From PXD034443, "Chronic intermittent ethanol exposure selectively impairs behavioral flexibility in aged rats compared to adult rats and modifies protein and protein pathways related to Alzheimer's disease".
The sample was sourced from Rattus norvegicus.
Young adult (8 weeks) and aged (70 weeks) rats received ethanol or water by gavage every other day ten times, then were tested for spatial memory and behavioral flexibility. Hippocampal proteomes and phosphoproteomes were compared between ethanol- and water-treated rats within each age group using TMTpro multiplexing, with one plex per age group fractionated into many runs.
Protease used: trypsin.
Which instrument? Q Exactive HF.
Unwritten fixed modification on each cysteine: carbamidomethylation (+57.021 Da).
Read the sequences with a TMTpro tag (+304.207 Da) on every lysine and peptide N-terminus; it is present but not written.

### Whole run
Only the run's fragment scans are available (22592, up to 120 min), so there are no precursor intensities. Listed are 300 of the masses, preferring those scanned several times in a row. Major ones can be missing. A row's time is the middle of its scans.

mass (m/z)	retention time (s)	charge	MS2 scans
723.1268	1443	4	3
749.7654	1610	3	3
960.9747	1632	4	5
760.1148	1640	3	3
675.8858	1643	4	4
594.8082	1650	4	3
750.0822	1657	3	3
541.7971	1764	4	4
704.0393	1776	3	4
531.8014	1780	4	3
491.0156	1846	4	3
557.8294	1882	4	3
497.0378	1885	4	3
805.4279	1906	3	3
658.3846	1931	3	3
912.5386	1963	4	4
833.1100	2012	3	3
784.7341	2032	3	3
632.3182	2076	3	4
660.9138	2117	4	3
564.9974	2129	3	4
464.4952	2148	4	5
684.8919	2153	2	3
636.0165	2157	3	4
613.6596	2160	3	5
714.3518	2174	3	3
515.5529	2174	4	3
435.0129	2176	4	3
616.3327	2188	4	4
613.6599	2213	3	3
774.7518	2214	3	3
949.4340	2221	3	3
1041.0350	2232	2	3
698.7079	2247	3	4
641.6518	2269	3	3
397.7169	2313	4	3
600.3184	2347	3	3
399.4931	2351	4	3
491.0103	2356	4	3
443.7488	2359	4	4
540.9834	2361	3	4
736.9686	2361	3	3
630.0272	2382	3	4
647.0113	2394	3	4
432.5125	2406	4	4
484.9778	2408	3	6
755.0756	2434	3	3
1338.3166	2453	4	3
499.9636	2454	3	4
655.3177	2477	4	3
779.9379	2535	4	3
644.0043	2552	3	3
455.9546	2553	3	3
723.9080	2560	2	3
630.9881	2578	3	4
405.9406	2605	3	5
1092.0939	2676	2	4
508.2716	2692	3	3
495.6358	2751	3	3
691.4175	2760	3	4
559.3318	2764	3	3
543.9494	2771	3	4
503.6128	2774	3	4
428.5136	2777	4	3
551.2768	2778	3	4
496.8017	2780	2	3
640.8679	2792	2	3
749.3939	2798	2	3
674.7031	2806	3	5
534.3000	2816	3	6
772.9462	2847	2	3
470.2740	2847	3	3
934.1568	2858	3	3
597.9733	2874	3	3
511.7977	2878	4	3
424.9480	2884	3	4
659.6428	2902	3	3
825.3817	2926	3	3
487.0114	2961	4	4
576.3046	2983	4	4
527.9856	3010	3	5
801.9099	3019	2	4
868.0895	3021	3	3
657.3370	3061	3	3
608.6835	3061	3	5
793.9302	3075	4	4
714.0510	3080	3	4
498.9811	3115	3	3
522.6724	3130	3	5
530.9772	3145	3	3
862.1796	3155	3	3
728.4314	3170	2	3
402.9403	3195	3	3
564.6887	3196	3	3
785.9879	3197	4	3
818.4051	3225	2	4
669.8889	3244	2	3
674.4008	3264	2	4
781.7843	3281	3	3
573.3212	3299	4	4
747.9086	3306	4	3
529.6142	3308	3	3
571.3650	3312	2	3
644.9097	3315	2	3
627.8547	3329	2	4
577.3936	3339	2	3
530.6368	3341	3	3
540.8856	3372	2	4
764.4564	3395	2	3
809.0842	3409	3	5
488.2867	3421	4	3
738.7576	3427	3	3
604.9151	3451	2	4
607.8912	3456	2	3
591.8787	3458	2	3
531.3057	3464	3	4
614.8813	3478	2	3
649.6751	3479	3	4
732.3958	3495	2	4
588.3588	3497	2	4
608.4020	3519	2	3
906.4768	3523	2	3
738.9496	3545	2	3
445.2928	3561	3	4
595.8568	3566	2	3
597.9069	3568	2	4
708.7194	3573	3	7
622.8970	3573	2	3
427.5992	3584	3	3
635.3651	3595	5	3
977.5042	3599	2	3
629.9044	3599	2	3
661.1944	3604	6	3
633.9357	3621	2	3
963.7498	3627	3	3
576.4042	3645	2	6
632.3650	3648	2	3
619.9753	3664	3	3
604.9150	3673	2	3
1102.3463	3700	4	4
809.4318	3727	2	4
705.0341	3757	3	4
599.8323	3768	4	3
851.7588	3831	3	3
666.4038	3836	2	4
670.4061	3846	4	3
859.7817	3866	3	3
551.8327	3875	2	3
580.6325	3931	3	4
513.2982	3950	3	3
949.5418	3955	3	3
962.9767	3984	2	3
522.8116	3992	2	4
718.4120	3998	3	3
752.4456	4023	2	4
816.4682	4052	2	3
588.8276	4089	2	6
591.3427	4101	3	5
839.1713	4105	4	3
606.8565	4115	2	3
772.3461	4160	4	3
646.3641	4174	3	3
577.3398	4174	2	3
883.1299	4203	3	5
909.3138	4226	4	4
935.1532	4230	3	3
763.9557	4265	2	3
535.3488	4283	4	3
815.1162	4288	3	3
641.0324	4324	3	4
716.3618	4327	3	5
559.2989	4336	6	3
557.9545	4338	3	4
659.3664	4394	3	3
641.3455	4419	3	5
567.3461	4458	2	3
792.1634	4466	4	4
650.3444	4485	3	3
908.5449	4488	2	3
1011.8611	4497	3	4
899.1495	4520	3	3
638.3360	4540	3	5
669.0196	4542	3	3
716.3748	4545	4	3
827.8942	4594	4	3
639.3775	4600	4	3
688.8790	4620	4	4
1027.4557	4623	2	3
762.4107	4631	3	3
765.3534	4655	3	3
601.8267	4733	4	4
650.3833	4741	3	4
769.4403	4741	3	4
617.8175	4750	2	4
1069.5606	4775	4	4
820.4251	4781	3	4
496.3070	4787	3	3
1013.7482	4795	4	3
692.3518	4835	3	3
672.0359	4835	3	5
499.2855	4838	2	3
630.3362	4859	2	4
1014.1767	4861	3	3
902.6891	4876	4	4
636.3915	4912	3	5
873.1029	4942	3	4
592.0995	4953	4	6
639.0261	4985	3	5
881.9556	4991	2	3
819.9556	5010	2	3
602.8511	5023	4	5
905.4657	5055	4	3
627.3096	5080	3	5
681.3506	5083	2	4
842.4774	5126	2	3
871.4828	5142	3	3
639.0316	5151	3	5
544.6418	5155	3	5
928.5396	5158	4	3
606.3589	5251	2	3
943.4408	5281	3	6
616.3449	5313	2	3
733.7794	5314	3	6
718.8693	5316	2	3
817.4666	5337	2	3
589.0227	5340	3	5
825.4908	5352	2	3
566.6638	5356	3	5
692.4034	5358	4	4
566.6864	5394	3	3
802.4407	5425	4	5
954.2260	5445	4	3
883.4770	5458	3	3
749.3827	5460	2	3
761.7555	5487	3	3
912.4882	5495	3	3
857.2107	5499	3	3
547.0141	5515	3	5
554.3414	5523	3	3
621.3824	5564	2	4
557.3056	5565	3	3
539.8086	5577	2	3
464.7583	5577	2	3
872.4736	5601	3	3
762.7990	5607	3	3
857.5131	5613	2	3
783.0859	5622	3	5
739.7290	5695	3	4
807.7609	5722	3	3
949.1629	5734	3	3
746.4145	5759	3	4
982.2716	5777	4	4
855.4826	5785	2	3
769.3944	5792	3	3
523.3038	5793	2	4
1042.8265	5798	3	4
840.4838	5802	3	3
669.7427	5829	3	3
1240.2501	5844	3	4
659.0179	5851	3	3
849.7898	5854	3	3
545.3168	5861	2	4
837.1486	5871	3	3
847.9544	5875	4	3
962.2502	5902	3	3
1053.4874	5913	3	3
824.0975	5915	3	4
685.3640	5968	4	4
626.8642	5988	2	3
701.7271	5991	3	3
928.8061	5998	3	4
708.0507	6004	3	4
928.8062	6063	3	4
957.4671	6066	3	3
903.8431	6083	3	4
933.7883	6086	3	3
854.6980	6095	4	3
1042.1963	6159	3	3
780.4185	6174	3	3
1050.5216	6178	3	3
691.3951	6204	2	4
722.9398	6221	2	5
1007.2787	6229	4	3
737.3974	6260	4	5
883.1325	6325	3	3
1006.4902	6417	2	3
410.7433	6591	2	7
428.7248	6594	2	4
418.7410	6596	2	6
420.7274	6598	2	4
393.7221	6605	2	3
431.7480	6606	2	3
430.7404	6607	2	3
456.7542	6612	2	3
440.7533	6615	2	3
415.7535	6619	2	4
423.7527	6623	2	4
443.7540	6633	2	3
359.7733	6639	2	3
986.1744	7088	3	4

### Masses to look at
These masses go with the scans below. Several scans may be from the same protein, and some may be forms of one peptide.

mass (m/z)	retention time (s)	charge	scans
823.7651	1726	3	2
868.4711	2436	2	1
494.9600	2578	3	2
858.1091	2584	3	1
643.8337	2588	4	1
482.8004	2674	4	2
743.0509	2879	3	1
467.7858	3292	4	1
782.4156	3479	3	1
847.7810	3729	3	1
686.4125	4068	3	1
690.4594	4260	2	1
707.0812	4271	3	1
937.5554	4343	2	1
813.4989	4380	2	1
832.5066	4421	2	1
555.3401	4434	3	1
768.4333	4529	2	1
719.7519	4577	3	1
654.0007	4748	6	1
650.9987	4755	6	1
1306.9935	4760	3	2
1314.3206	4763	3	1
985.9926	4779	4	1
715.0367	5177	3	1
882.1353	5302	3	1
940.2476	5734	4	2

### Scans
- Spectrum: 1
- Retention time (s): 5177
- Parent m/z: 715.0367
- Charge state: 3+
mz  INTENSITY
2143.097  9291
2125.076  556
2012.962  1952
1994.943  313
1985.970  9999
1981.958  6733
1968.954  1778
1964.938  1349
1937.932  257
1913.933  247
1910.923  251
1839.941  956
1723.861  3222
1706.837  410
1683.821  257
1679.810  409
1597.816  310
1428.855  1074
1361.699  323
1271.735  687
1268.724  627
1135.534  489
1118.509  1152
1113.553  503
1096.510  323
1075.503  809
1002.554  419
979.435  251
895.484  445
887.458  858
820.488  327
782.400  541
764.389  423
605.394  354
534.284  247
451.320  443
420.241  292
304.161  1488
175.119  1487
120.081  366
Best match: DNFTLIPEGINGIEER plus a sodium ion in place of a proton (+21.982 Da), site not determined (90%)
Ion assignments: 120.081 (Imm-F), 175.119 (y1), 304.161 (y2), 420.241 (b1), 534.284 (b2), 764.389 (b4-H2O), 782.400 (b4), 887.458 (y8), 895.484 (b5), 1118.509 (y10-NH3), 1135.534 (y10), 1361.699 (y12), 1597.816 (b12), 1706.837 (y15-NH3), 1723.861 (y15), 1839.941 (b14), 2143.097 (precursor)

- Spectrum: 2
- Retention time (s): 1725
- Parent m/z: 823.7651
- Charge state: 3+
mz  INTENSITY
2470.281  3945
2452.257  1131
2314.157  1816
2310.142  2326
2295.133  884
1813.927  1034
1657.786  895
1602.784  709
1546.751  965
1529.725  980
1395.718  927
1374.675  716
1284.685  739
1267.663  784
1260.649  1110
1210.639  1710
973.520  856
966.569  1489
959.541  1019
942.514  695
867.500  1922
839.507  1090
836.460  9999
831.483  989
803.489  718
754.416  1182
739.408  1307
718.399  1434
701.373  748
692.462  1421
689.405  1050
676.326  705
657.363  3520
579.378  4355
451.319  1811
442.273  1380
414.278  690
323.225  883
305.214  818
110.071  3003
Best match: HTNPIVEN[+0.9840]GQTHPCQK (99%)
Ion assignments: 110.071 (Imm-H), 305.214 (whole tag), 414.278 (a1), 442.273 (b1), 451.319 (y1), 579.378 (y2), 657.363 (b3), 739.408 (y3), 754.416 (b4), 836.460 (y4), 839.507 (a5), 867.500 (b5), 966.569 (b6), 973.520 (y5), 1210.639 (b8), 1267.663 (b9), 1374.675 (y9), 1395.718 (b10), 1602.784 (y11)

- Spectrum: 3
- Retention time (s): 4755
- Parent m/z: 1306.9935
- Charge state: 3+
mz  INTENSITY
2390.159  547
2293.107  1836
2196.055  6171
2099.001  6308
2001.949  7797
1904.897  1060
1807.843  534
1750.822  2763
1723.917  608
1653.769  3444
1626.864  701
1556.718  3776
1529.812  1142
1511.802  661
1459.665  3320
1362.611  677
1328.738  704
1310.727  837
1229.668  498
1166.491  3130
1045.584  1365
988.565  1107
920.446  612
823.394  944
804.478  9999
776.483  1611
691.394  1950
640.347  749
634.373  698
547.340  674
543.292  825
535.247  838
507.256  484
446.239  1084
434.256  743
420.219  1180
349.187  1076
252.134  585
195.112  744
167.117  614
Best match: ELSGLPSGPSVGSGPPPPPPGPPPPPVPTSSGSDDSASR (99%)
Ion assignments: 167.117 (int. PP-CO), 195.112 (int. PP), 252.134 (int. GPP), 349.187 (int. GPPP), 420.219 (y4), 434.256 (b1), 446.239 (int. PPPPG), 535.247 (y5), 543.292 (int. PPPPPG), 547.340 (b2), 634.373 (b3), 691.394 (b4), 776.483 (a5), 804.478 (b5), 988.565 (b7), 1045.584 (b8), 1166.491 (y12), 1229.668 (b10), 1310.727 (b11-H2O), 1328.738 (b11), 1362.611 (y14), 1459.665 (y15), 1511.802 (b14-H2O), 1529.812 (b14), 1556.718 (y16), 1626.864 (b15), 1653.769 (y17), 1723.917 (b16), 1750.822 (y18), 1807.843 (y19), 1904.897 (y20), 2001.949 (y21), 2099.001 (y22), 2196.055 (y23), 2293.107 (y24), 2390.159 (y25)

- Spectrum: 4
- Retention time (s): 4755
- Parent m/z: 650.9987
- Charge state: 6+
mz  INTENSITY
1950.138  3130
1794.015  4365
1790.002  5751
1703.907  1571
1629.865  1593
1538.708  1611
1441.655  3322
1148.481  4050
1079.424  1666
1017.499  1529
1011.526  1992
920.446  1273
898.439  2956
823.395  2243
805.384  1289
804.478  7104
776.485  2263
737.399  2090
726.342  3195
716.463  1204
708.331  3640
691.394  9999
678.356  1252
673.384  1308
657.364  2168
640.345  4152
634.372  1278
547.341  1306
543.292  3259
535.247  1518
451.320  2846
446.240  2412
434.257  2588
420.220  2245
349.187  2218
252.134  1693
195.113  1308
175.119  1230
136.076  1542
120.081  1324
Best match: ELSGLPSGPSVGSGPPPPPPGPPPPPVPT[-18.0106]SSGSDDSASR (10%); ELSGLPSGPSVGSGPPPPPPGPPPPPVPTSS[-18.0106]GSDDSASR (5%); ELSGLPSGPSVGSGPPPPPPGPPPPPVPTS[-18.0106]SGSDDSASR (5%); ELSGLPSGPSVGSGPPPPPPGPPPPPVPTSSGS[-18.0106]DDSASR (5%)
Ion assignments for the first candidate: 175.119 (y1), 252.134 (int. GPP), 349.187 (int. GPPP), 420.220 (y4), 434.257 (b1), 446.240 (int. PPPPG), 535.247 (y5), 543.292 (int. PPPPPG), 547.341 (b2), 634.372 (b3), 673.384 (b4-H2O), 691.394 (b4), 776.485 (a5), 804.478 (b5), 1148.481 (y12), 1441.655 (y15), 1538.708 (y16)

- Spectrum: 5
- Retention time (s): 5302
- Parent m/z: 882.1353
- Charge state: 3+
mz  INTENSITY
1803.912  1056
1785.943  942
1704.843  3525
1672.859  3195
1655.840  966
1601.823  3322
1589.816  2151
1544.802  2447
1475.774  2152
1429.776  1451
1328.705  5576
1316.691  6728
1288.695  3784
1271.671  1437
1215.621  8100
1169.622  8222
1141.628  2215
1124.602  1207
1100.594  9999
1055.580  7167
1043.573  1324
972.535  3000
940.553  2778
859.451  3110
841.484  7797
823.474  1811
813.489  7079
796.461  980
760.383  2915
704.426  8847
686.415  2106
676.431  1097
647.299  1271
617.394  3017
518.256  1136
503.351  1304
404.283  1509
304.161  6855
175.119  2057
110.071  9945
Best match: VVNSHVDNFLDGALVLEVDER (99%)
Ion assignments: 110.071 (Imm-H), 175.119 (y1), 304.161 (y2), 404.283 (b1), 503.351 (b2), 518.256 (y4), 617.394 (b3), 647.299 (y5), 676.431 (a4), 686.415 (b4-H2O), 704.426 (b4), 760.383 (y6), 813.489 (a5), 823.474 (b5-H2O), 841.484 (b5), 859.451 (y7), 940.553 (b6), 972.535 (y8), 1043.573 (y9), 1055.580 (b7), 1100.594 (y10), 1141.628 (a8), 1169.622 (b8), 1215.621 (y11), 1288.695 (a9), 1316.691 (b9), 1328.705 (y12), 1429.776 (b10), 1475.774 (y13), 1544.802 (b11), 1589.816 (y14), 1601.823 (b12), 1655.840 (b13-NH3), 1672.859 (b13), 1704.843 (y15), 1785.943 (b14), 1803.912 (y16)

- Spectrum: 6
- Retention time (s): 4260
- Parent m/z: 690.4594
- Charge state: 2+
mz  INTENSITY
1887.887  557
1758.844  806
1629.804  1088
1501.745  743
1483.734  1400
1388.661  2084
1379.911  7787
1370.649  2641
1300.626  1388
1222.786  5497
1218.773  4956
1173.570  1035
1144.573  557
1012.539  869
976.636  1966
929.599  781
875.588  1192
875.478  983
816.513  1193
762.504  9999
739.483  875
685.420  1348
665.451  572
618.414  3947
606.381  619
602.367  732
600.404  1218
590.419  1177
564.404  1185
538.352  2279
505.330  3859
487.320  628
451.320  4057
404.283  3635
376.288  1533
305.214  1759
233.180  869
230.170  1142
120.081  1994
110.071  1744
Best match: VTLPTIK (99%)
Ion assignments: 305.214 (whole tag), 376.288 (a1), 404.283 (b1), 451.320 (y1), 487.320 (b2-H2O), 505.330 (b2), 564.404 (y2), 590.419 (a3), 600.404 (b3-H2O), 618.414 (b3), 665.451 (y3), 762.504 (y4), 816.513 (b5), 875.588 (y5), 929.599 (b6), 976.636 (y6), 1379.911 (precursor)

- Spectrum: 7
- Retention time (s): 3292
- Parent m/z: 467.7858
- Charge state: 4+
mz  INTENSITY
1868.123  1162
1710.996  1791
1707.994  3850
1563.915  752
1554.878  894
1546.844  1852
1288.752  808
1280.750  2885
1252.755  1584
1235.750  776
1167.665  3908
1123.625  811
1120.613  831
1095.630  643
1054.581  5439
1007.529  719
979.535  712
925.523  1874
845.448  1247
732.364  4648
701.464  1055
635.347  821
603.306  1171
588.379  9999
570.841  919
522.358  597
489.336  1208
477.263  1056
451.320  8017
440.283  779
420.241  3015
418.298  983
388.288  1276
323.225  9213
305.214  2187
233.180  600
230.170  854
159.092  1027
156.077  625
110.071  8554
Best match: LPPEQGAGLLHK (90%)
Ion assignments: 110.071 (Imm-H), 305.214 (whole tag), 418.298 (b1), 451.320 (y1), 588.379 (y2), 701.464 (y3), 1054.581 (b8), 1167.665 (b9), 1252.755 (a10), 1280.750 (b10), 1868.123 (precursor)

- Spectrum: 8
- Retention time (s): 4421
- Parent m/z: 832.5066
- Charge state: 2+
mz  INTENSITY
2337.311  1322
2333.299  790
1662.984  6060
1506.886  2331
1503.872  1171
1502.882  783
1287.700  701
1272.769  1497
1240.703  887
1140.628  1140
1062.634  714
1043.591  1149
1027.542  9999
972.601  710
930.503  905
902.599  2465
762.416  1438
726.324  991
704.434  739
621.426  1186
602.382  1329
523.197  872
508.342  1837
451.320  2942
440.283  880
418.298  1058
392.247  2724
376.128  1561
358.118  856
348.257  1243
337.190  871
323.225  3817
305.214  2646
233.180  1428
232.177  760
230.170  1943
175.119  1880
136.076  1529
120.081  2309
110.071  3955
Best match: SPICPALLGK (99%)
Ion assignments: 305.214 (whole tag), 392.247 (b1), 451.320 (y1), 508.342 (y2), 602.382 (b3), 621.426 (y3), 762.416 (b4), 902.599 (y6), 930.503 (b6), 1043.591 (b7), 1062.634 (y7), 1272.769 (y9)

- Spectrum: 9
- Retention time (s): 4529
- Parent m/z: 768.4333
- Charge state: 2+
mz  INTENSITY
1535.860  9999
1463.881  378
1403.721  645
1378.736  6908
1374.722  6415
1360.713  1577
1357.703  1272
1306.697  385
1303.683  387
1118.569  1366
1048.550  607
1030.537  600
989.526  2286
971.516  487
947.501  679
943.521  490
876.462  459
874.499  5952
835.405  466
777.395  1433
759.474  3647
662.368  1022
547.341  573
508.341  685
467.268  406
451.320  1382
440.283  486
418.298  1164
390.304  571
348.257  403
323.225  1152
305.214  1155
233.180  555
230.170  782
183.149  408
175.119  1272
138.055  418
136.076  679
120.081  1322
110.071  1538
Best match: IEN[+0.9840]DVATILSR (99%)
Ion assignments: 175.119 (y1), 305.214 (whole tag), 390.304 (a1), 418.298 (b1), 547.341 (b2), 662.368 (b3), 759.474 (y7), 777.395 (b4), 874.499 (y8), 876.462 (b5), 947.501 (b6), 971.516 (y9-H2O), 989.526 (y9), 1030.537 (b7-H2O), 1048.550 (b7), 1118.569 (y10), 1535.860 (precursor)

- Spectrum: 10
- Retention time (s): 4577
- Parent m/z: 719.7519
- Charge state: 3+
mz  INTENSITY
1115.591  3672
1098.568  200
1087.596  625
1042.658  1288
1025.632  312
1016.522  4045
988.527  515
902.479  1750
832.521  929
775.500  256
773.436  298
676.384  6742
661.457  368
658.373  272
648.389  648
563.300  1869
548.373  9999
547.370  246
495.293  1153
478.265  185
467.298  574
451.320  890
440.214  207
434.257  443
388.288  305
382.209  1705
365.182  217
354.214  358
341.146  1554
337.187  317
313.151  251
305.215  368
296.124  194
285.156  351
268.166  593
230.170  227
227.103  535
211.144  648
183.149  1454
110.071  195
Best match: EELPENVPIGNIPK (99%)
Ion assignments: 183.149 (int. LP-CO), 211.144 (int. LP), 227.103 (int. PE), 268.166 (int. PIG), 285.156 (int. IGN), 305.215 (whole tag), 341.146 (int. PEN), 382.209 (int. PIGN), 434.257 (b1), 440.214 (int. PENV), 451.320 (y1), 495.293 (int. PIGNI), 548.373 (y2), 563.300 (b2), 648.389 (a3), 658.373 (b3-H2O), 661.457 (y3), 676.384 (b3), 773.436 (b4), 775.500 (y4), 832.521 (y5), 902.479 (b5), 988.527 (a6), 1016.522 (b6), 1025.632 (y7-NH3), 1042.658 (y7), 1087.596 (a7), 1098.568 (b7-NH3), 1115.591 (b7)

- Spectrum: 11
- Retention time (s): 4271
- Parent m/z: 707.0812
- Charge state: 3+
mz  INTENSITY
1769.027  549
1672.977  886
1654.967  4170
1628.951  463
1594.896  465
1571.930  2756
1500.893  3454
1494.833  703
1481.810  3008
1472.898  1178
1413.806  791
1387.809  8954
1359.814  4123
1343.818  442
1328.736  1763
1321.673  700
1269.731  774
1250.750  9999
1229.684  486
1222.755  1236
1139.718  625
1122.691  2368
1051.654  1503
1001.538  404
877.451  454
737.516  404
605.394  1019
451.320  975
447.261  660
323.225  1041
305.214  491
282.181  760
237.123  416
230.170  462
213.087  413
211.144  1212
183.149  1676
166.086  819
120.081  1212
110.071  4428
Best match: KWQAQHLATPLAF (99%)
Ion assignments: 110.071 (Imm-H), 120.081 (Imm-F), 166.086 (y1), 183.149 (int. PL-CO), 211.144 (int. PL), 237.123 (y2), 282.181 (int. PLA), 305.214 (whole tag), 447.261 (y4), 737.516 (b1), 1051.654 (b3), 1122.691 (b4), 1222.755 (a5), 1250.750 (b5), 1359.814 (a6), 1387.809 (b6), 1472.898 (a7), 1500.893 (b7), 1571.930 (b8), 1654.967 (b9-H2O), 1672.977 (b9)

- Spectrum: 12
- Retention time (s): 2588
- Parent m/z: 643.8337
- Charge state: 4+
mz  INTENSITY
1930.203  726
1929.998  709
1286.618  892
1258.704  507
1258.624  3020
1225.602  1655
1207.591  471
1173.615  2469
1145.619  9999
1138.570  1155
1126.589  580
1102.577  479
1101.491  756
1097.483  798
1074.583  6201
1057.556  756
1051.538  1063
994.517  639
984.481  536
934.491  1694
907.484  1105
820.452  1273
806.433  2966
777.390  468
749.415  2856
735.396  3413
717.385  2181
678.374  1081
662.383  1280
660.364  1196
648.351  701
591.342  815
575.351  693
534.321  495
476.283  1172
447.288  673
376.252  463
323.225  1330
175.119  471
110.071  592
Best match: AASGSGAQVGGSISSGSSASSVTVTR (99%)
Ion assignments: 175.119 (y1), 376.252 (b1), 447.288 (b2), 476.283 (y4), 534.321 (b3), 575.351 (y5), 591.342 (b4), 660.364 (b5-H2O), 662.383 (y6), 678.374 (b5), 717.385 (b6-H2O), 735.396 (b6), 749.415 (y7), 806.433 (b7), 820.452 (y8), 907.484 (y9), 934.491 (b8), 994.517 (y10), 1051.538 (y11), 1138.570 (y12), 1207.591 (y13-H2O), 1225.602 (y13)

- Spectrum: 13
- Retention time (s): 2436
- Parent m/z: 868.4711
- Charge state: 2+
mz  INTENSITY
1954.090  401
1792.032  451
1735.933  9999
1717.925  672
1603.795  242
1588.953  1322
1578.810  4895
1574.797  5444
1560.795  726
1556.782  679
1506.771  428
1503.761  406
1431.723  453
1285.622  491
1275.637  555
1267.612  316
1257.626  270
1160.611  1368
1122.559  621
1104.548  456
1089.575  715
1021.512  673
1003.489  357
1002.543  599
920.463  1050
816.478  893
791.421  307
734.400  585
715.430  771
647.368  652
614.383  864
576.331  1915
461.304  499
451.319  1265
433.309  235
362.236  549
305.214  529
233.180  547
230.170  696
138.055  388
Best match: GVDASGETTYK (99%)
Ion assignments: 305.214 (whole tag), 362.236 (b1), 433.309 (a2), 451.319 (y1), 461.304 (b2), 576.331 (b3), 614.383 (y2), 647.368 (b4), 715.430 (y3), 734.400 (b5), 791.421 (b6), 816.478 (y4), 920.463 (b7), 1002.543 (y6), 1021.512 (b8), 1089.575 (y7), 1104.548 (b9-H2O), 1122.559 (b9), 1160.611 (y8), 1257.626 (y9-H2O), 1267.612 (b10-H2O), 1275.637 (y9), 1285.622 (b10), 1735.933 (precursor)

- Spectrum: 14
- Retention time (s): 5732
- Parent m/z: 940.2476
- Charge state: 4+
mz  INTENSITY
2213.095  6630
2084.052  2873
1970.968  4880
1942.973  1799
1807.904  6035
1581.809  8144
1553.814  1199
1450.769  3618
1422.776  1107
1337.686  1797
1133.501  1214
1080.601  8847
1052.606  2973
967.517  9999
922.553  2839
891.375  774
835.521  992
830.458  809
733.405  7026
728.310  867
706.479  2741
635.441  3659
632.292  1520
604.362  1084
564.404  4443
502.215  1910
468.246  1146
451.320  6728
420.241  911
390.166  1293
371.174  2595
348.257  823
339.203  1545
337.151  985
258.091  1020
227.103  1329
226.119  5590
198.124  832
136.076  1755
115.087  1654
Best match: DIAEPHIPCLMPEYLEPQIEGVSEAALK (99%)
Ion assignments: 136.076 (Imm-Y), 198.124 (int. PQ-CO), 226.119 (int. PQ), 227.103 (int. EP), 258.091 (int. PC), 339.203 (int. PQI), 371.174 (int. IPC), 390.166 (int. PEY), 420.241 (b1), 451.320 (y1), 468.246 (int. LEPQ), 502.215 (int. PCLM), 564.404 (y2), 604.362 (b3), 632.292 (int. PEYLE), 635.441 (y3), 706.479 (y4), 728.310 (int. PCLMPE), 733.405 (b4), 830.458 (b5), 835.521 (y5), 922.553 (y6), 967.517 (b6), 1052.606 (a7), 1080.601 (b7), 1337.686 (b9), 1422.776 (a10), 1450.769 (b10), 1553.814 (a11), 1581.809 (b11), 1807.904 (b13), 1942.973 (a14), 1970.968 (b14), 2084.052 (b15), 2213.095 (b16)

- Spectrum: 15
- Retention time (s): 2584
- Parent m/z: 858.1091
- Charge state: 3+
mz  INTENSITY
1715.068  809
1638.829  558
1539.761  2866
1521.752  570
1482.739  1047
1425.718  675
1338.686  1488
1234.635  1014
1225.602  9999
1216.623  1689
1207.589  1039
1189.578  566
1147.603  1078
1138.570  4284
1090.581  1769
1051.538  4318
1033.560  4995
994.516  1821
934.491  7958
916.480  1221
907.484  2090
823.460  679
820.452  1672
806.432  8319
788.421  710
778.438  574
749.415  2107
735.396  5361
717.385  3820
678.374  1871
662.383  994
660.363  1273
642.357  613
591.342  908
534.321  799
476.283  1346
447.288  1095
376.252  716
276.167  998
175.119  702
The same neutral mass as scan 12, in a different charge state and at about the same time. The peaks in common include that scan's y6, y7, y8, y9, y10, y11, y12 and y13.
Best match: AASGSGAQVGGSISSGSSASSVTVTR (99%)
Ion assignments: 175.119 (y1), 276.167 (y2), 376.252 (b1), 447.288 (b2), 476.283 (y4), 534.321 (b3), 591.342 (b4), 660.363 (b5-H2O), 662.383 (y6), 678.374 (b5), 717.385 (b6-H2O), 735.396 (b6), 749.415 (y7), 778.438 (a7), 788.421 (b7-H2O), 806.432 (b7), 820.452 (y8), 907.484 (y9), 916.480 (b8-H2O), 934.491 (b8), 994.516 (y10), 1033.560 (b9), 1051.538 (y11), 1090.581 (b10), 1138.570 (y12), 1147.603 (b11), 1207.589 (y13-H2O), 1216.623 (b12-H2O), 1225.602 (y13), 1234.635 (b12), 1338.686 (y14), 1425.718 (y15), 1482.739 (y16), 1521.752 (y17-H2O), 1539.761 (y17), 1638.829 (y18)

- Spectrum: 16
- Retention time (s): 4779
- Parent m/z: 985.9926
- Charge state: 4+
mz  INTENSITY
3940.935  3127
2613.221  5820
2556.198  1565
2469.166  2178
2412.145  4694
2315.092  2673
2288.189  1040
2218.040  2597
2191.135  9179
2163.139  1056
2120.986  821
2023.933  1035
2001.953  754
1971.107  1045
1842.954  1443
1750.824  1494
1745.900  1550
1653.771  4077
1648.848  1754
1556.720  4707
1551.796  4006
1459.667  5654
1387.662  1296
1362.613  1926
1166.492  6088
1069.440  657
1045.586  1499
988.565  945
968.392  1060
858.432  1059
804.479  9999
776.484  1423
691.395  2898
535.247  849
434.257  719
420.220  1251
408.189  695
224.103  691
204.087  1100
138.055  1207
Best match: no reliable match

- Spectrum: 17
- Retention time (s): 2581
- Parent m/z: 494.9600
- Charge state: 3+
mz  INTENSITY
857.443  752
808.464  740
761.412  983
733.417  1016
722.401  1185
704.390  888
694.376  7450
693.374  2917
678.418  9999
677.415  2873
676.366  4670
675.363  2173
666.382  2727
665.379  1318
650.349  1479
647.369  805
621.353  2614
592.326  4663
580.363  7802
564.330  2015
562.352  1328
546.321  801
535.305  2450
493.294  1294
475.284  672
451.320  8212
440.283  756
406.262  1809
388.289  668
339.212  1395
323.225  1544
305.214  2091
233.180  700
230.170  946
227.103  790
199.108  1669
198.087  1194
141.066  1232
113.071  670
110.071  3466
Best match: TEGTLPEK (99%)
Ion assignments: 199.108 (int. PE-CO), 227.103 (int. PE), 305.214 (whole tag), 339.212 (y3(2+)), 406.262 (b1), 451.320 (y1), 535.305 (b2), 562.352 (y2-H2O), 564.330 (a3), 580.363 (y2), 592.326 (b3), 665.379 (a4), 675.363 (b4-H2O), 677.415 (y3), 693.374 (b4)

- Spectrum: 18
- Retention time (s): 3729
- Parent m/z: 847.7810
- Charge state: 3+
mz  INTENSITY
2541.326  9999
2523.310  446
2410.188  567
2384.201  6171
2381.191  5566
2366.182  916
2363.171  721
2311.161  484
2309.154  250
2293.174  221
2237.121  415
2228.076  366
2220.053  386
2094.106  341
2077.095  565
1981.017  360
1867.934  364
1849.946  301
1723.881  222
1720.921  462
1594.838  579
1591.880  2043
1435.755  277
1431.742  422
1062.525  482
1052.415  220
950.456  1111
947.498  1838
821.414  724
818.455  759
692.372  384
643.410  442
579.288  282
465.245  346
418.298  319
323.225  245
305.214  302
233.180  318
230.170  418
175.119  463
Best match: CGGLEEPKDEGSLLLCR (99%)
Ion assignments: 175.119 (y1), 305.214 (whole tag), 465.245 (b1), 579.288 (b3), 692.372 (b4), 818.455 (y7), 821.414 (b5), 947.498 (y8), 950.456 (b6), 1062.525 (y9), 1591.880 (y11), 1594.838 (b9), 1720.921 (y12), 1723.881 (b10), 1867.934 (b12), 1981.017 (b13), 2077.095 (y16), 2094.106 (b14), 2541.326 (precursor)

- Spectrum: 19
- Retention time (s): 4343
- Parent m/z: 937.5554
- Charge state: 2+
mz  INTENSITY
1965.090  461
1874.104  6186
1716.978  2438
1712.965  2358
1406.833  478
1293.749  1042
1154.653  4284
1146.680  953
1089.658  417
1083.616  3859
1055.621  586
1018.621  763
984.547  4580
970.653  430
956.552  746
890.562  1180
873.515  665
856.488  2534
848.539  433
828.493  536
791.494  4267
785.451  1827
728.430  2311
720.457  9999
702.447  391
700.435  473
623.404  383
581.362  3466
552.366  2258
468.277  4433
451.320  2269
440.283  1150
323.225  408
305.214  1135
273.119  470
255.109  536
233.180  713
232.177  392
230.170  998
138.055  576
Best match: YIFGAQVAPATK (99%)
Ion assignments: 305.214 (whole tag), 440.283 (a1), 451.320 (y1), 468.277 (b1), 552.366 (y2), 581.362 (b2), 623.404 (y3), 700.435 (a3), 702.447 (y4-H2O), 720.457 (y4), 728.430 (b3), 785.451 (b4), 791.494 (y5), 828.493 (a5), 856.488 (b5), 890.562 (y6), 956.552 (a6), 984.547 (b6), 1018.621 (y7), 1055.621 (a7), 1083.616 (b7), 1089.658 (y8), 1146.680 (y9), 1154.653 (b8), 1293.749 (y10), 1406.833 (y11), 1874.104 (precursor)

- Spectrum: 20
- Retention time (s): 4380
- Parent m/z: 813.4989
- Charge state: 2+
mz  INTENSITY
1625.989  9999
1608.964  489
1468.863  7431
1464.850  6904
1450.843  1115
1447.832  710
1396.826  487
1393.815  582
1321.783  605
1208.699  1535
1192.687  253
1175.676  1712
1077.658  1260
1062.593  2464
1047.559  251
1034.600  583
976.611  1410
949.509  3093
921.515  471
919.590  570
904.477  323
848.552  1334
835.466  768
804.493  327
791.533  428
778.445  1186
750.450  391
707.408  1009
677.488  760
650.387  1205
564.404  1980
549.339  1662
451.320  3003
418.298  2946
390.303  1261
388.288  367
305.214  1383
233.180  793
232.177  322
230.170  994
Best match: LMTGAGNILK (99%)
Ion assignments: 305.214 (whole tag), 390.303 (a1), 418.298 (b1), 451.320 (y1), 549.339 (b2), 564.404 (y2), 650.387 (b3), 677.488 (y3), 707.408 (b4), 750.450 (a5), 778.445 (b5), 791.533 (y4), 804.493 (precursor-H2O(2+)), 835.466 (b6), 848.552 (y5), 919.590 (y6), 921.515 (a7), 949.509 (b7), 976.611 (y7), 1034.600 (a8), 1062.593 (b8), 1077.658 (y8), 1175.676 (b9), 1208.699 (y9), 1625.989 (precursor)

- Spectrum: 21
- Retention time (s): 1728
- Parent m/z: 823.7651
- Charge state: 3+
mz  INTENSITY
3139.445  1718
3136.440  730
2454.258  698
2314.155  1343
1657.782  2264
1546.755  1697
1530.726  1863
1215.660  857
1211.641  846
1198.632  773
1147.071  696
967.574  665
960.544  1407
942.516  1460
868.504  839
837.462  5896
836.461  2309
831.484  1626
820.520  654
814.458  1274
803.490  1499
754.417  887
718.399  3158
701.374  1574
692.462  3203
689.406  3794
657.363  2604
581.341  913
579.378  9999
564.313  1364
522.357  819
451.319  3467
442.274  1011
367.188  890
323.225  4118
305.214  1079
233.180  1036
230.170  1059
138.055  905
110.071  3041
The same precursor as scan 2 and at about the same time. The peaks in common include scan 2's b1, b3, b4, y1, y2 and y4.
Best match: HTNPIVEN[+0.9840]GQTHPCQK (60%)
Ion assignments: 110.071 (Imm-H), 305.214 (whole tag), 442.274 (b1), 451.319 (y1), 579.378 (y2), 657.363 (b3), 754.417 (b4), 836.461 (y4)

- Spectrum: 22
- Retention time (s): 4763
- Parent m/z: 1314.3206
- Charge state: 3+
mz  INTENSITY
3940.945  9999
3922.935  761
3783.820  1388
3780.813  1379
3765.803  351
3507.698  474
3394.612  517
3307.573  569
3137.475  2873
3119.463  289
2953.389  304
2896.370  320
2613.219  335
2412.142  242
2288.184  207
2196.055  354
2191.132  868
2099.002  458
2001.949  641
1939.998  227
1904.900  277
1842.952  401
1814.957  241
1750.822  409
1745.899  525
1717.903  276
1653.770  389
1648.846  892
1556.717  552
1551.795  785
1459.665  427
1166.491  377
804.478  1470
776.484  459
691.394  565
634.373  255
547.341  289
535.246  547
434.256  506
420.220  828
Best match: no peptide assigned

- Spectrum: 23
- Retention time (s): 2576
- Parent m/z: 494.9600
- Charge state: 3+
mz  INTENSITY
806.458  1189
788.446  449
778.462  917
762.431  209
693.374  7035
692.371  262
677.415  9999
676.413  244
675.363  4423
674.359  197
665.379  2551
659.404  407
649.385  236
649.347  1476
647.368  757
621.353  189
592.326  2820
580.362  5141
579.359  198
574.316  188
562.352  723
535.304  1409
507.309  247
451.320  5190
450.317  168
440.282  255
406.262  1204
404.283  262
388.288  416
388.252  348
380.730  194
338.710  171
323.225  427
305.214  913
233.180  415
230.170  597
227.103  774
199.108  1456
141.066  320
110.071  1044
The same precursor as scan 17 and at about the same time. The peaks in common include that scan's b1, b2, b3, b4, y1, y2 and y3.
Best match: TEGTLPEK (99%)
Ion assignments: 199.108 (int. PE-CO), 227.103 (int. PE), 305.214 (whole tag), 406.262 (b1), 451.320 (y1), 507.309 (a2), 535.304 (b2), 562.352 (y2-H2O), 574.316 (b3-H2O), 580.362 (y2), 592.326 (b3), 659.404 (y3-H2O), 665.379 (a4), 675.363 (b4-H2O), 677.415 (y3), 693.374 (b4), 778.462 (a5), 788.446 (b5-H2O), 806.458 (b5)

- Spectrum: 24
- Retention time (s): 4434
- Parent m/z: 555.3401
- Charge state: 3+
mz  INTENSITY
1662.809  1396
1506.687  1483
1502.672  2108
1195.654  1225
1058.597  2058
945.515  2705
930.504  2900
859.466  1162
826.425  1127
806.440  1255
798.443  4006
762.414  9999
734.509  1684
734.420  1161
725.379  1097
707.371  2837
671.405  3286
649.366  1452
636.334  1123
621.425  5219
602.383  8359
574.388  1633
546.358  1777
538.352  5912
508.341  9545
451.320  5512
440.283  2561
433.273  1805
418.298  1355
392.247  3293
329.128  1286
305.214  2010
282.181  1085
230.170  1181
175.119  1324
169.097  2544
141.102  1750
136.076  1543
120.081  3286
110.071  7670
The same neutral mass as scan 8, at another charge and at about the same time. Recurring here: that scan's b1, b3, b4, b6, y1, y2 and y3.
Best match: SPICPALLGK (99%)
Ion assignments: 141.102 (int. PA-CO), 169.097 (int. PA), 282.181 (int. PAL), 305.214 (whole tag), 329.128 (int. CPA), 392.247 (b1), 451.320 (y1), 508.341 (y2), 574.388 (a3), 602.383 (b3), 621.425 (y3), 734.420 (a4), 734.509 (y4), 762.414 (b4), 859.466 (b5), 930.504 (b6)

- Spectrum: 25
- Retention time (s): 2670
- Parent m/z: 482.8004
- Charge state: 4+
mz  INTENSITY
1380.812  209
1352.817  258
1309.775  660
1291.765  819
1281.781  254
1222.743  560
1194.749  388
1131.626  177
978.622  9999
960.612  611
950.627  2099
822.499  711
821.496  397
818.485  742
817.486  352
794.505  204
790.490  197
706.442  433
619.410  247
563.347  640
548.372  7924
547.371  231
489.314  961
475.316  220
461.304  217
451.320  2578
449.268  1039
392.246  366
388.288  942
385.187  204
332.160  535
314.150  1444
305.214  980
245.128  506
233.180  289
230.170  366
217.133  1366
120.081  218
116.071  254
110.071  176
Best match: SGPKPFSAPK (99%)
Ion assignments: 120.081 (Imm-F), 217.133 (int. PF-CO), 245.128 (int. PF), 305.214 (whole tag), 314.150 (int. PFS-H2O), 332.160 (int. PFS), 392.246 (b1), 449.268 (b2), 451.320 (y1), 548.372 (y2), 619.410 (y3), 706.442 (y4), 950.627 (a4), 960.612 (b4-H2O), 978.622 (b4), 1194.749 (a6), 1222.743 (b6), 1281.781 (a7), 1291.765 (b7-H2O), 1309.775 (b7), 1352.817 (a8), 1380.812 (b8)

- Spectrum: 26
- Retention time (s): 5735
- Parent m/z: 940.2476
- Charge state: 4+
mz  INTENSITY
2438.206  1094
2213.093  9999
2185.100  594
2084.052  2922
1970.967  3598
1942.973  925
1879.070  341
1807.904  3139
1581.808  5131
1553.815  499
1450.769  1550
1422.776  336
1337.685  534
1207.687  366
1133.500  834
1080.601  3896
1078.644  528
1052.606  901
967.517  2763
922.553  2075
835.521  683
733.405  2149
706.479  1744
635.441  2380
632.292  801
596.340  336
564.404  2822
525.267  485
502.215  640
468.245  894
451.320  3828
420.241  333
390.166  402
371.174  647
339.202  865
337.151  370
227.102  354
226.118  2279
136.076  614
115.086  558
Same precursor as scan 14 and at about the same time. Shared peaks include that scan's b15, b16, y1, y2, y3, y4, y5 and y6.
Best match: DIAEPHIPCLMPEYLEPQIEGVSEAALK (99%)
Ion assignments: 136.076 (Imm-Y), 226.118 (int. PQ), 227.102 (int. EP), 339.202 (int. PQI), 371.174 (int. IPC), 390.166 (int. PEY), 420.241 (b1), 451.320 (y1), 468.245 (int. LEPQ), 502.215 (int. PCLM), 525.267 (int. PQIEG), 564.404 (y2), 632.292 (int. PEYLE), 635.441 (y3), 706.479 (y4), 733.405 (b4), 835.521 (y5), 922.553 (y6), 967.517 (b6), 1052.606 (a7), 1078.644 (y8), 1080.601 (b7), 1207.687 (y9), 1337.685 (b9), 1422.776 (a10), 1450.769 (b10), 1553.815 (a11), 1581.808 (b11), 1807.904 (b13), 1942.973 (a14), 1970.967 (b14), 2084.052 (b15), 2185.100 (a16), 2213.093 (b16), 2438.206 (b18)

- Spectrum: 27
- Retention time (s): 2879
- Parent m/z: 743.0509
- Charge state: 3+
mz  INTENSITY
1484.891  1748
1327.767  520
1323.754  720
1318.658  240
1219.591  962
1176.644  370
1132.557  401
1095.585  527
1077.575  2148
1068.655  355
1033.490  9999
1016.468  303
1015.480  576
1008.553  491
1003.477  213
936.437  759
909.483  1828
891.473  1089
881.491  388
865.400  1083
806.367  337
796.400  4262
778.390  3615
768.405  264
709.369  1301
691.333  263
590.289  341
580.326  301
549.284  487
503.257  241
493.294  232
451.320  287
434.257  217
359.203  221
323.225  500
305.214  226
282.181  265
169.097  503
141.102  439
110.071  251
Best match: TSSESIVSVPASSTSGSPSR (98%)
Ion assignments: 141.102 (int. PA-CO), 169.097 (int. PA), 305.214 (whole tag), 359.203 (y3), 493.294 (b2), 503.257 (y5), 580.326 (b3), 590.289 (y6), 691.333 (y7), 709.369 (b4), 768.405 (a5), 778.390 (b5-H2O), 796.400 (b5), 865.400 (y9), 881.491 (a6), 891.473 (b6-H2O), 909.483 (b6), 936.437 (y10), 1008.553 (b7), 1015.480 (y11-H2O), 1016.468 (y11-NH3), 1033.490 (y11), 1077.575 (b8-H2O), 1095.585 (b8), 1132.557 (y12), 1176.644 (b9-H2O), 1219.591 (y13), 1318.658 (y14)

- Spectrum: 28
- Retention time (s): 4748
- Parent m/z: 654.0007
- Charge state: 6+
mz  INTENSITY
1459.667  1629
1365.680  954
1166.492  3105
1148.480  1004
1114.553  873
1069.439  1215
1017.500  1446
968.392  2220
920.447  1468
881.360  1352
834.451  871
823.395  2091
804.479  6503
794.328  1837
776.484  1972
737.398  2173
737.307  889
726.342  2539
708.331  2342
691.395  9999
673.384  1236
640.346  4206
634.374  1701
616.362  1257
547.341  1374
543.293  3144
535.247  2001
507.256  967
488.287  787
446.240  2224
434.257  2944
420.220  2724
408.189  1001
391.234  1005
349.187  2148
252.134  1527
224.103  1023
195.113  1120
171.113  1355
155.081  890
The same neutral mass as scan 3, in a different charge state and at about the same time. The peaks in common include that scan's b2, b3, b4, b5, y4, y5, y12 and y15.
Best match: ELSGLPSGPSVGSGPPPPPPGPPPPPVPTSSGSDDSASR (90%)
Ion assignments: 155.081 (int. GP), 171.113 (int. GL), 195.113 (int. PP), 252.134 (int. GPP), 349.187 (int. GPPP), 391.234 (int. PPPV), 420.220 (y4), 434.257 (b1), 446.240 (int. PPPPG), 488.287 (int. PPPPV), 535.247 (y5), 543.293 (int. PPPPPG), 547.341 (b2), 616.362 (b3-H2O), 634.374 (b3), 673.384 (b4-H2O), 691.395 (b4), 737.307 (y7), 776.484 (a5), 794.328 (y8), 804.479 (b5), 881.360 (y9), 968.392 (y10), 1069.439 (y11), 1148.480 (y12-H2O), 1166.492 (y12), 1459.667 (y15)

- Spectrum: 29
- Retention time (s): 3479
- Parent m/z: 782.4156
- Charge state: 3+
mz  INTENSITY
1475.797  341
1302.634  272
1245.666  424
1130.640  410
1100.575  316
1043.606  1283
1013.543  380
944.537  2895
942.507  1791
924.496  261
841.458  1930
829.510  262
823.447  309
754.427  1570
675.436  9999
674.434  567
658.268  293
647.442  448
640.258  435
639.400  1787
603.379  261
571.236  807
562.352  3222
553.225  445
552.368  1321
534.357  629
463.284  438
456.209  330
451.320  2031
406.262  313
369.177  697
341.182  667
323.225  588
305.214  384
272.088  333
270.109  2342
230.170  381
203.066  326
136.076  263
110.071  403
Best match: TGVLPGDVSDSATSDSTK (99%)
Ion assignments: 203.066 (int. SD), 270.109 (int. PGD), 305.214 (whole tag), 369.177 (int. PGDV), 406.262 (b1), 451.320 (y1), 456.209 (int. PGDVS), 463.284 (b2), 534.357 (a3), 552.368 (y2), 562.352 (b3), 571.236 (int. PGDVSD), 639.400 (y3), 647.442 (a4), 675.436 (b4), 754.427 (y4), 823.447 (y5-H2O), 829.510 (b6), 841.458 (y5), 924.496 (y6-H2O), 942.507 (y6), 944.537 (b7), 1013.543 (y7), 1043.606 (b8), 1100.575 (y8), 1130.640 (b9), 1245.666 (b10), 1302.634 (y10)

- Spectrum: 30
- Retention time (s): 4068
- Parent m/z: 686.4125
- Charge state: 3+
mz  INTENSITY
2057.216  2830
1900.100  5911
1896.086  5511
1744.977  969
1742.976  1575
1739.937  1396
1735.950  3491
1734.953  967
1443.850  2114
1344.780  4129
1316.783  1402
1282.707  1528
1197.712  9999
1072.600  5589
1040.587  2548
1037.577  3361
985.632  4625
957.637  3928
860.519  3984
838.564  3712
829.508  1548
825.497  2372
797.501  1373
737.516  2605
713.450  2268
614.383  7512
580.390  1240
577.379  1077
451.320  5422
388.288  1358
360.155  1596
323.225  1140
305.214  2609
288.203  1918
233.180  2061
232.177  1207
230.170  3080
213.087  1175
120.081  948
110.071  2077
Best match: KTFPDFVYK (99%)
Ion assignments: 120.081 (Imm-F), 213.087 (int. PD), 305.214 (whole tag), 360.155 (int. FPD), 451.320 (y1), 614.383 (y2), 713.450 (y3), 737.516 (b1), 838.564 (b2), 860.519 (y4), 957.637 (a3), 985.632 (b3), 1072.600 (y6), 1197.712 (b5), 1316.783 (a6), 1344.780 (b6), 1443.850 (b7), 2057.216 (precursor)

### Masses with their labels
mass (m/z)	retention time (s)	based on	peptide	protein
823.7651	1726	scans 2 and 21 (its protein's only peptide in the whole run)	HTNPIVEN[+0.9840]GQTHPCQK	Tnpo3 (rests on one peptide)
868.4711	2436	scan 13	GVDASGETTYK	Pip5k1c
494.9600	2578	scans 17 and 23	TEGTLPEK	Slc6a11
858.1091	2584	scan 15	AASGSGAQVGGSISSGSSASSVTVTR	Lmna
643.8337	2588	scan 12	AASGSGAQVGGSISSGSSASSVTVTR	Lmna
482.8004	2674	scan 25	SGPKPFSAPK	Cap1
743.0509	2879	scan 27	TSSESIVSVPASSTSGSPSR	Ablim2
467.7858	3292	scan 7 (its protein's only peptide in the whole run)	LPPEQGAGLLHK	Commd8 (rests on one peptide)
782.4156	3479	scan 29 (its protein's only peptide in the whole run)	TGVLPGDVSDSATSDSTK	Arhgap21 (rests on one peptide)
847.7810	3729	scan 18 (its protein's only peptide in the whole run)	CGGLEEPKDEGSLLLCR	Ptpdc1 (rests on one peptide)
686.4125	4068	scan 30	KTFPDFVYK	Dpysl4
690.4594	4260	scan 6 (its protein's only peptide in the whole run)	VTLPTIK	Mark1 (rests on one peptide)
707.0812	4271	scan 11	KWQAQHLATPLAF	Sirt5
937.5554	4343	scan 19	YIFGAQVAPATK	Pcdh9
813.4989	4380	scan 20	LMTGAGNILK	Slc8a1
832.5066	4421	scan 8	SPICPALLGK	Sirt5
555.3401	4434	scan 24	SPICPALLGK	Sirt5
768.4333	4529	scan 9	IEN[+0.9840]DVATILSR	Wasf1
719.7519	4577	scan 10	EELPENVPIGNIPK	Pcdh9
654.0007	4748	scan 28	ELSGLPSGPSVGSGPPPPPPGPPPPPVPTSSGSDDSASR	Cap1
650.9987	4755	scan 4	ELSGLPSGPSVGSGPPPPPPGPPPPPVPT[-18.0106]SSGSDDSASR (only a guess)	Cap1, if the peptide is right
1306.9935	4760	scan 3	ELSGLPSGPSVGSGPPPPPPGPPPPPVPTSSGSDDSASR	Cap1
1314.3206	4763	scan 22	unknown	-
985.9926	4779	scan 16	unknown	-
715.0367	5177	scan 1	DNFTLIPEGINGIEER with a sodium ion in place of a proton (+21.982 Da); the site is not settled	Dpysl4
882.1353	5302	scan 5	VVNSHVDNFLDGALVLEVDER	Slc8a1
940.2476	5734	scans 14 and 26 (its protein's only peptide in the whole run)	DIAEPHIPCLMPEYLEPQIEGVSEAALK	Ptcd3 (rests on one peptide)

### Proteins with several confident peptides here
- Scans 1 and 30: 2 peptides of Dihydropyrimidinase-related protein 4 (Dpysl4, Q62951). These scans cover residues 338-353 and 464-472 of its 564 residues.
- Scans 3, 25 and 28: 2 peptides of Adenylyl cyclase-associated protein 1 (Cap1, Q08163). These scans cover residues 215-253 and 294-303 of its 474 residues. Scan 4 may belong here too.
- Scans 5 and 20: 2 peptides of Sodium/calcium exchanger 1 (Slc8a1, Q01728). These scans cover residues 292-312 and 368-377 of its 971 residues.
- Scans 8, 11 and 24: 2 peptides of NAD-dependent protein deacylase sirtuin-5, mitochondrial (Sirt5, Q68FX9). These scans cover residues 79-91 and 178-187 of its 310 residues.
- Scans 10 and 19: 2 peptides of Protocadherin 9 (Pcdh9, A0A8I5ZK96). These scans cover residues 32-45 and 289-300 of its 1237 residues.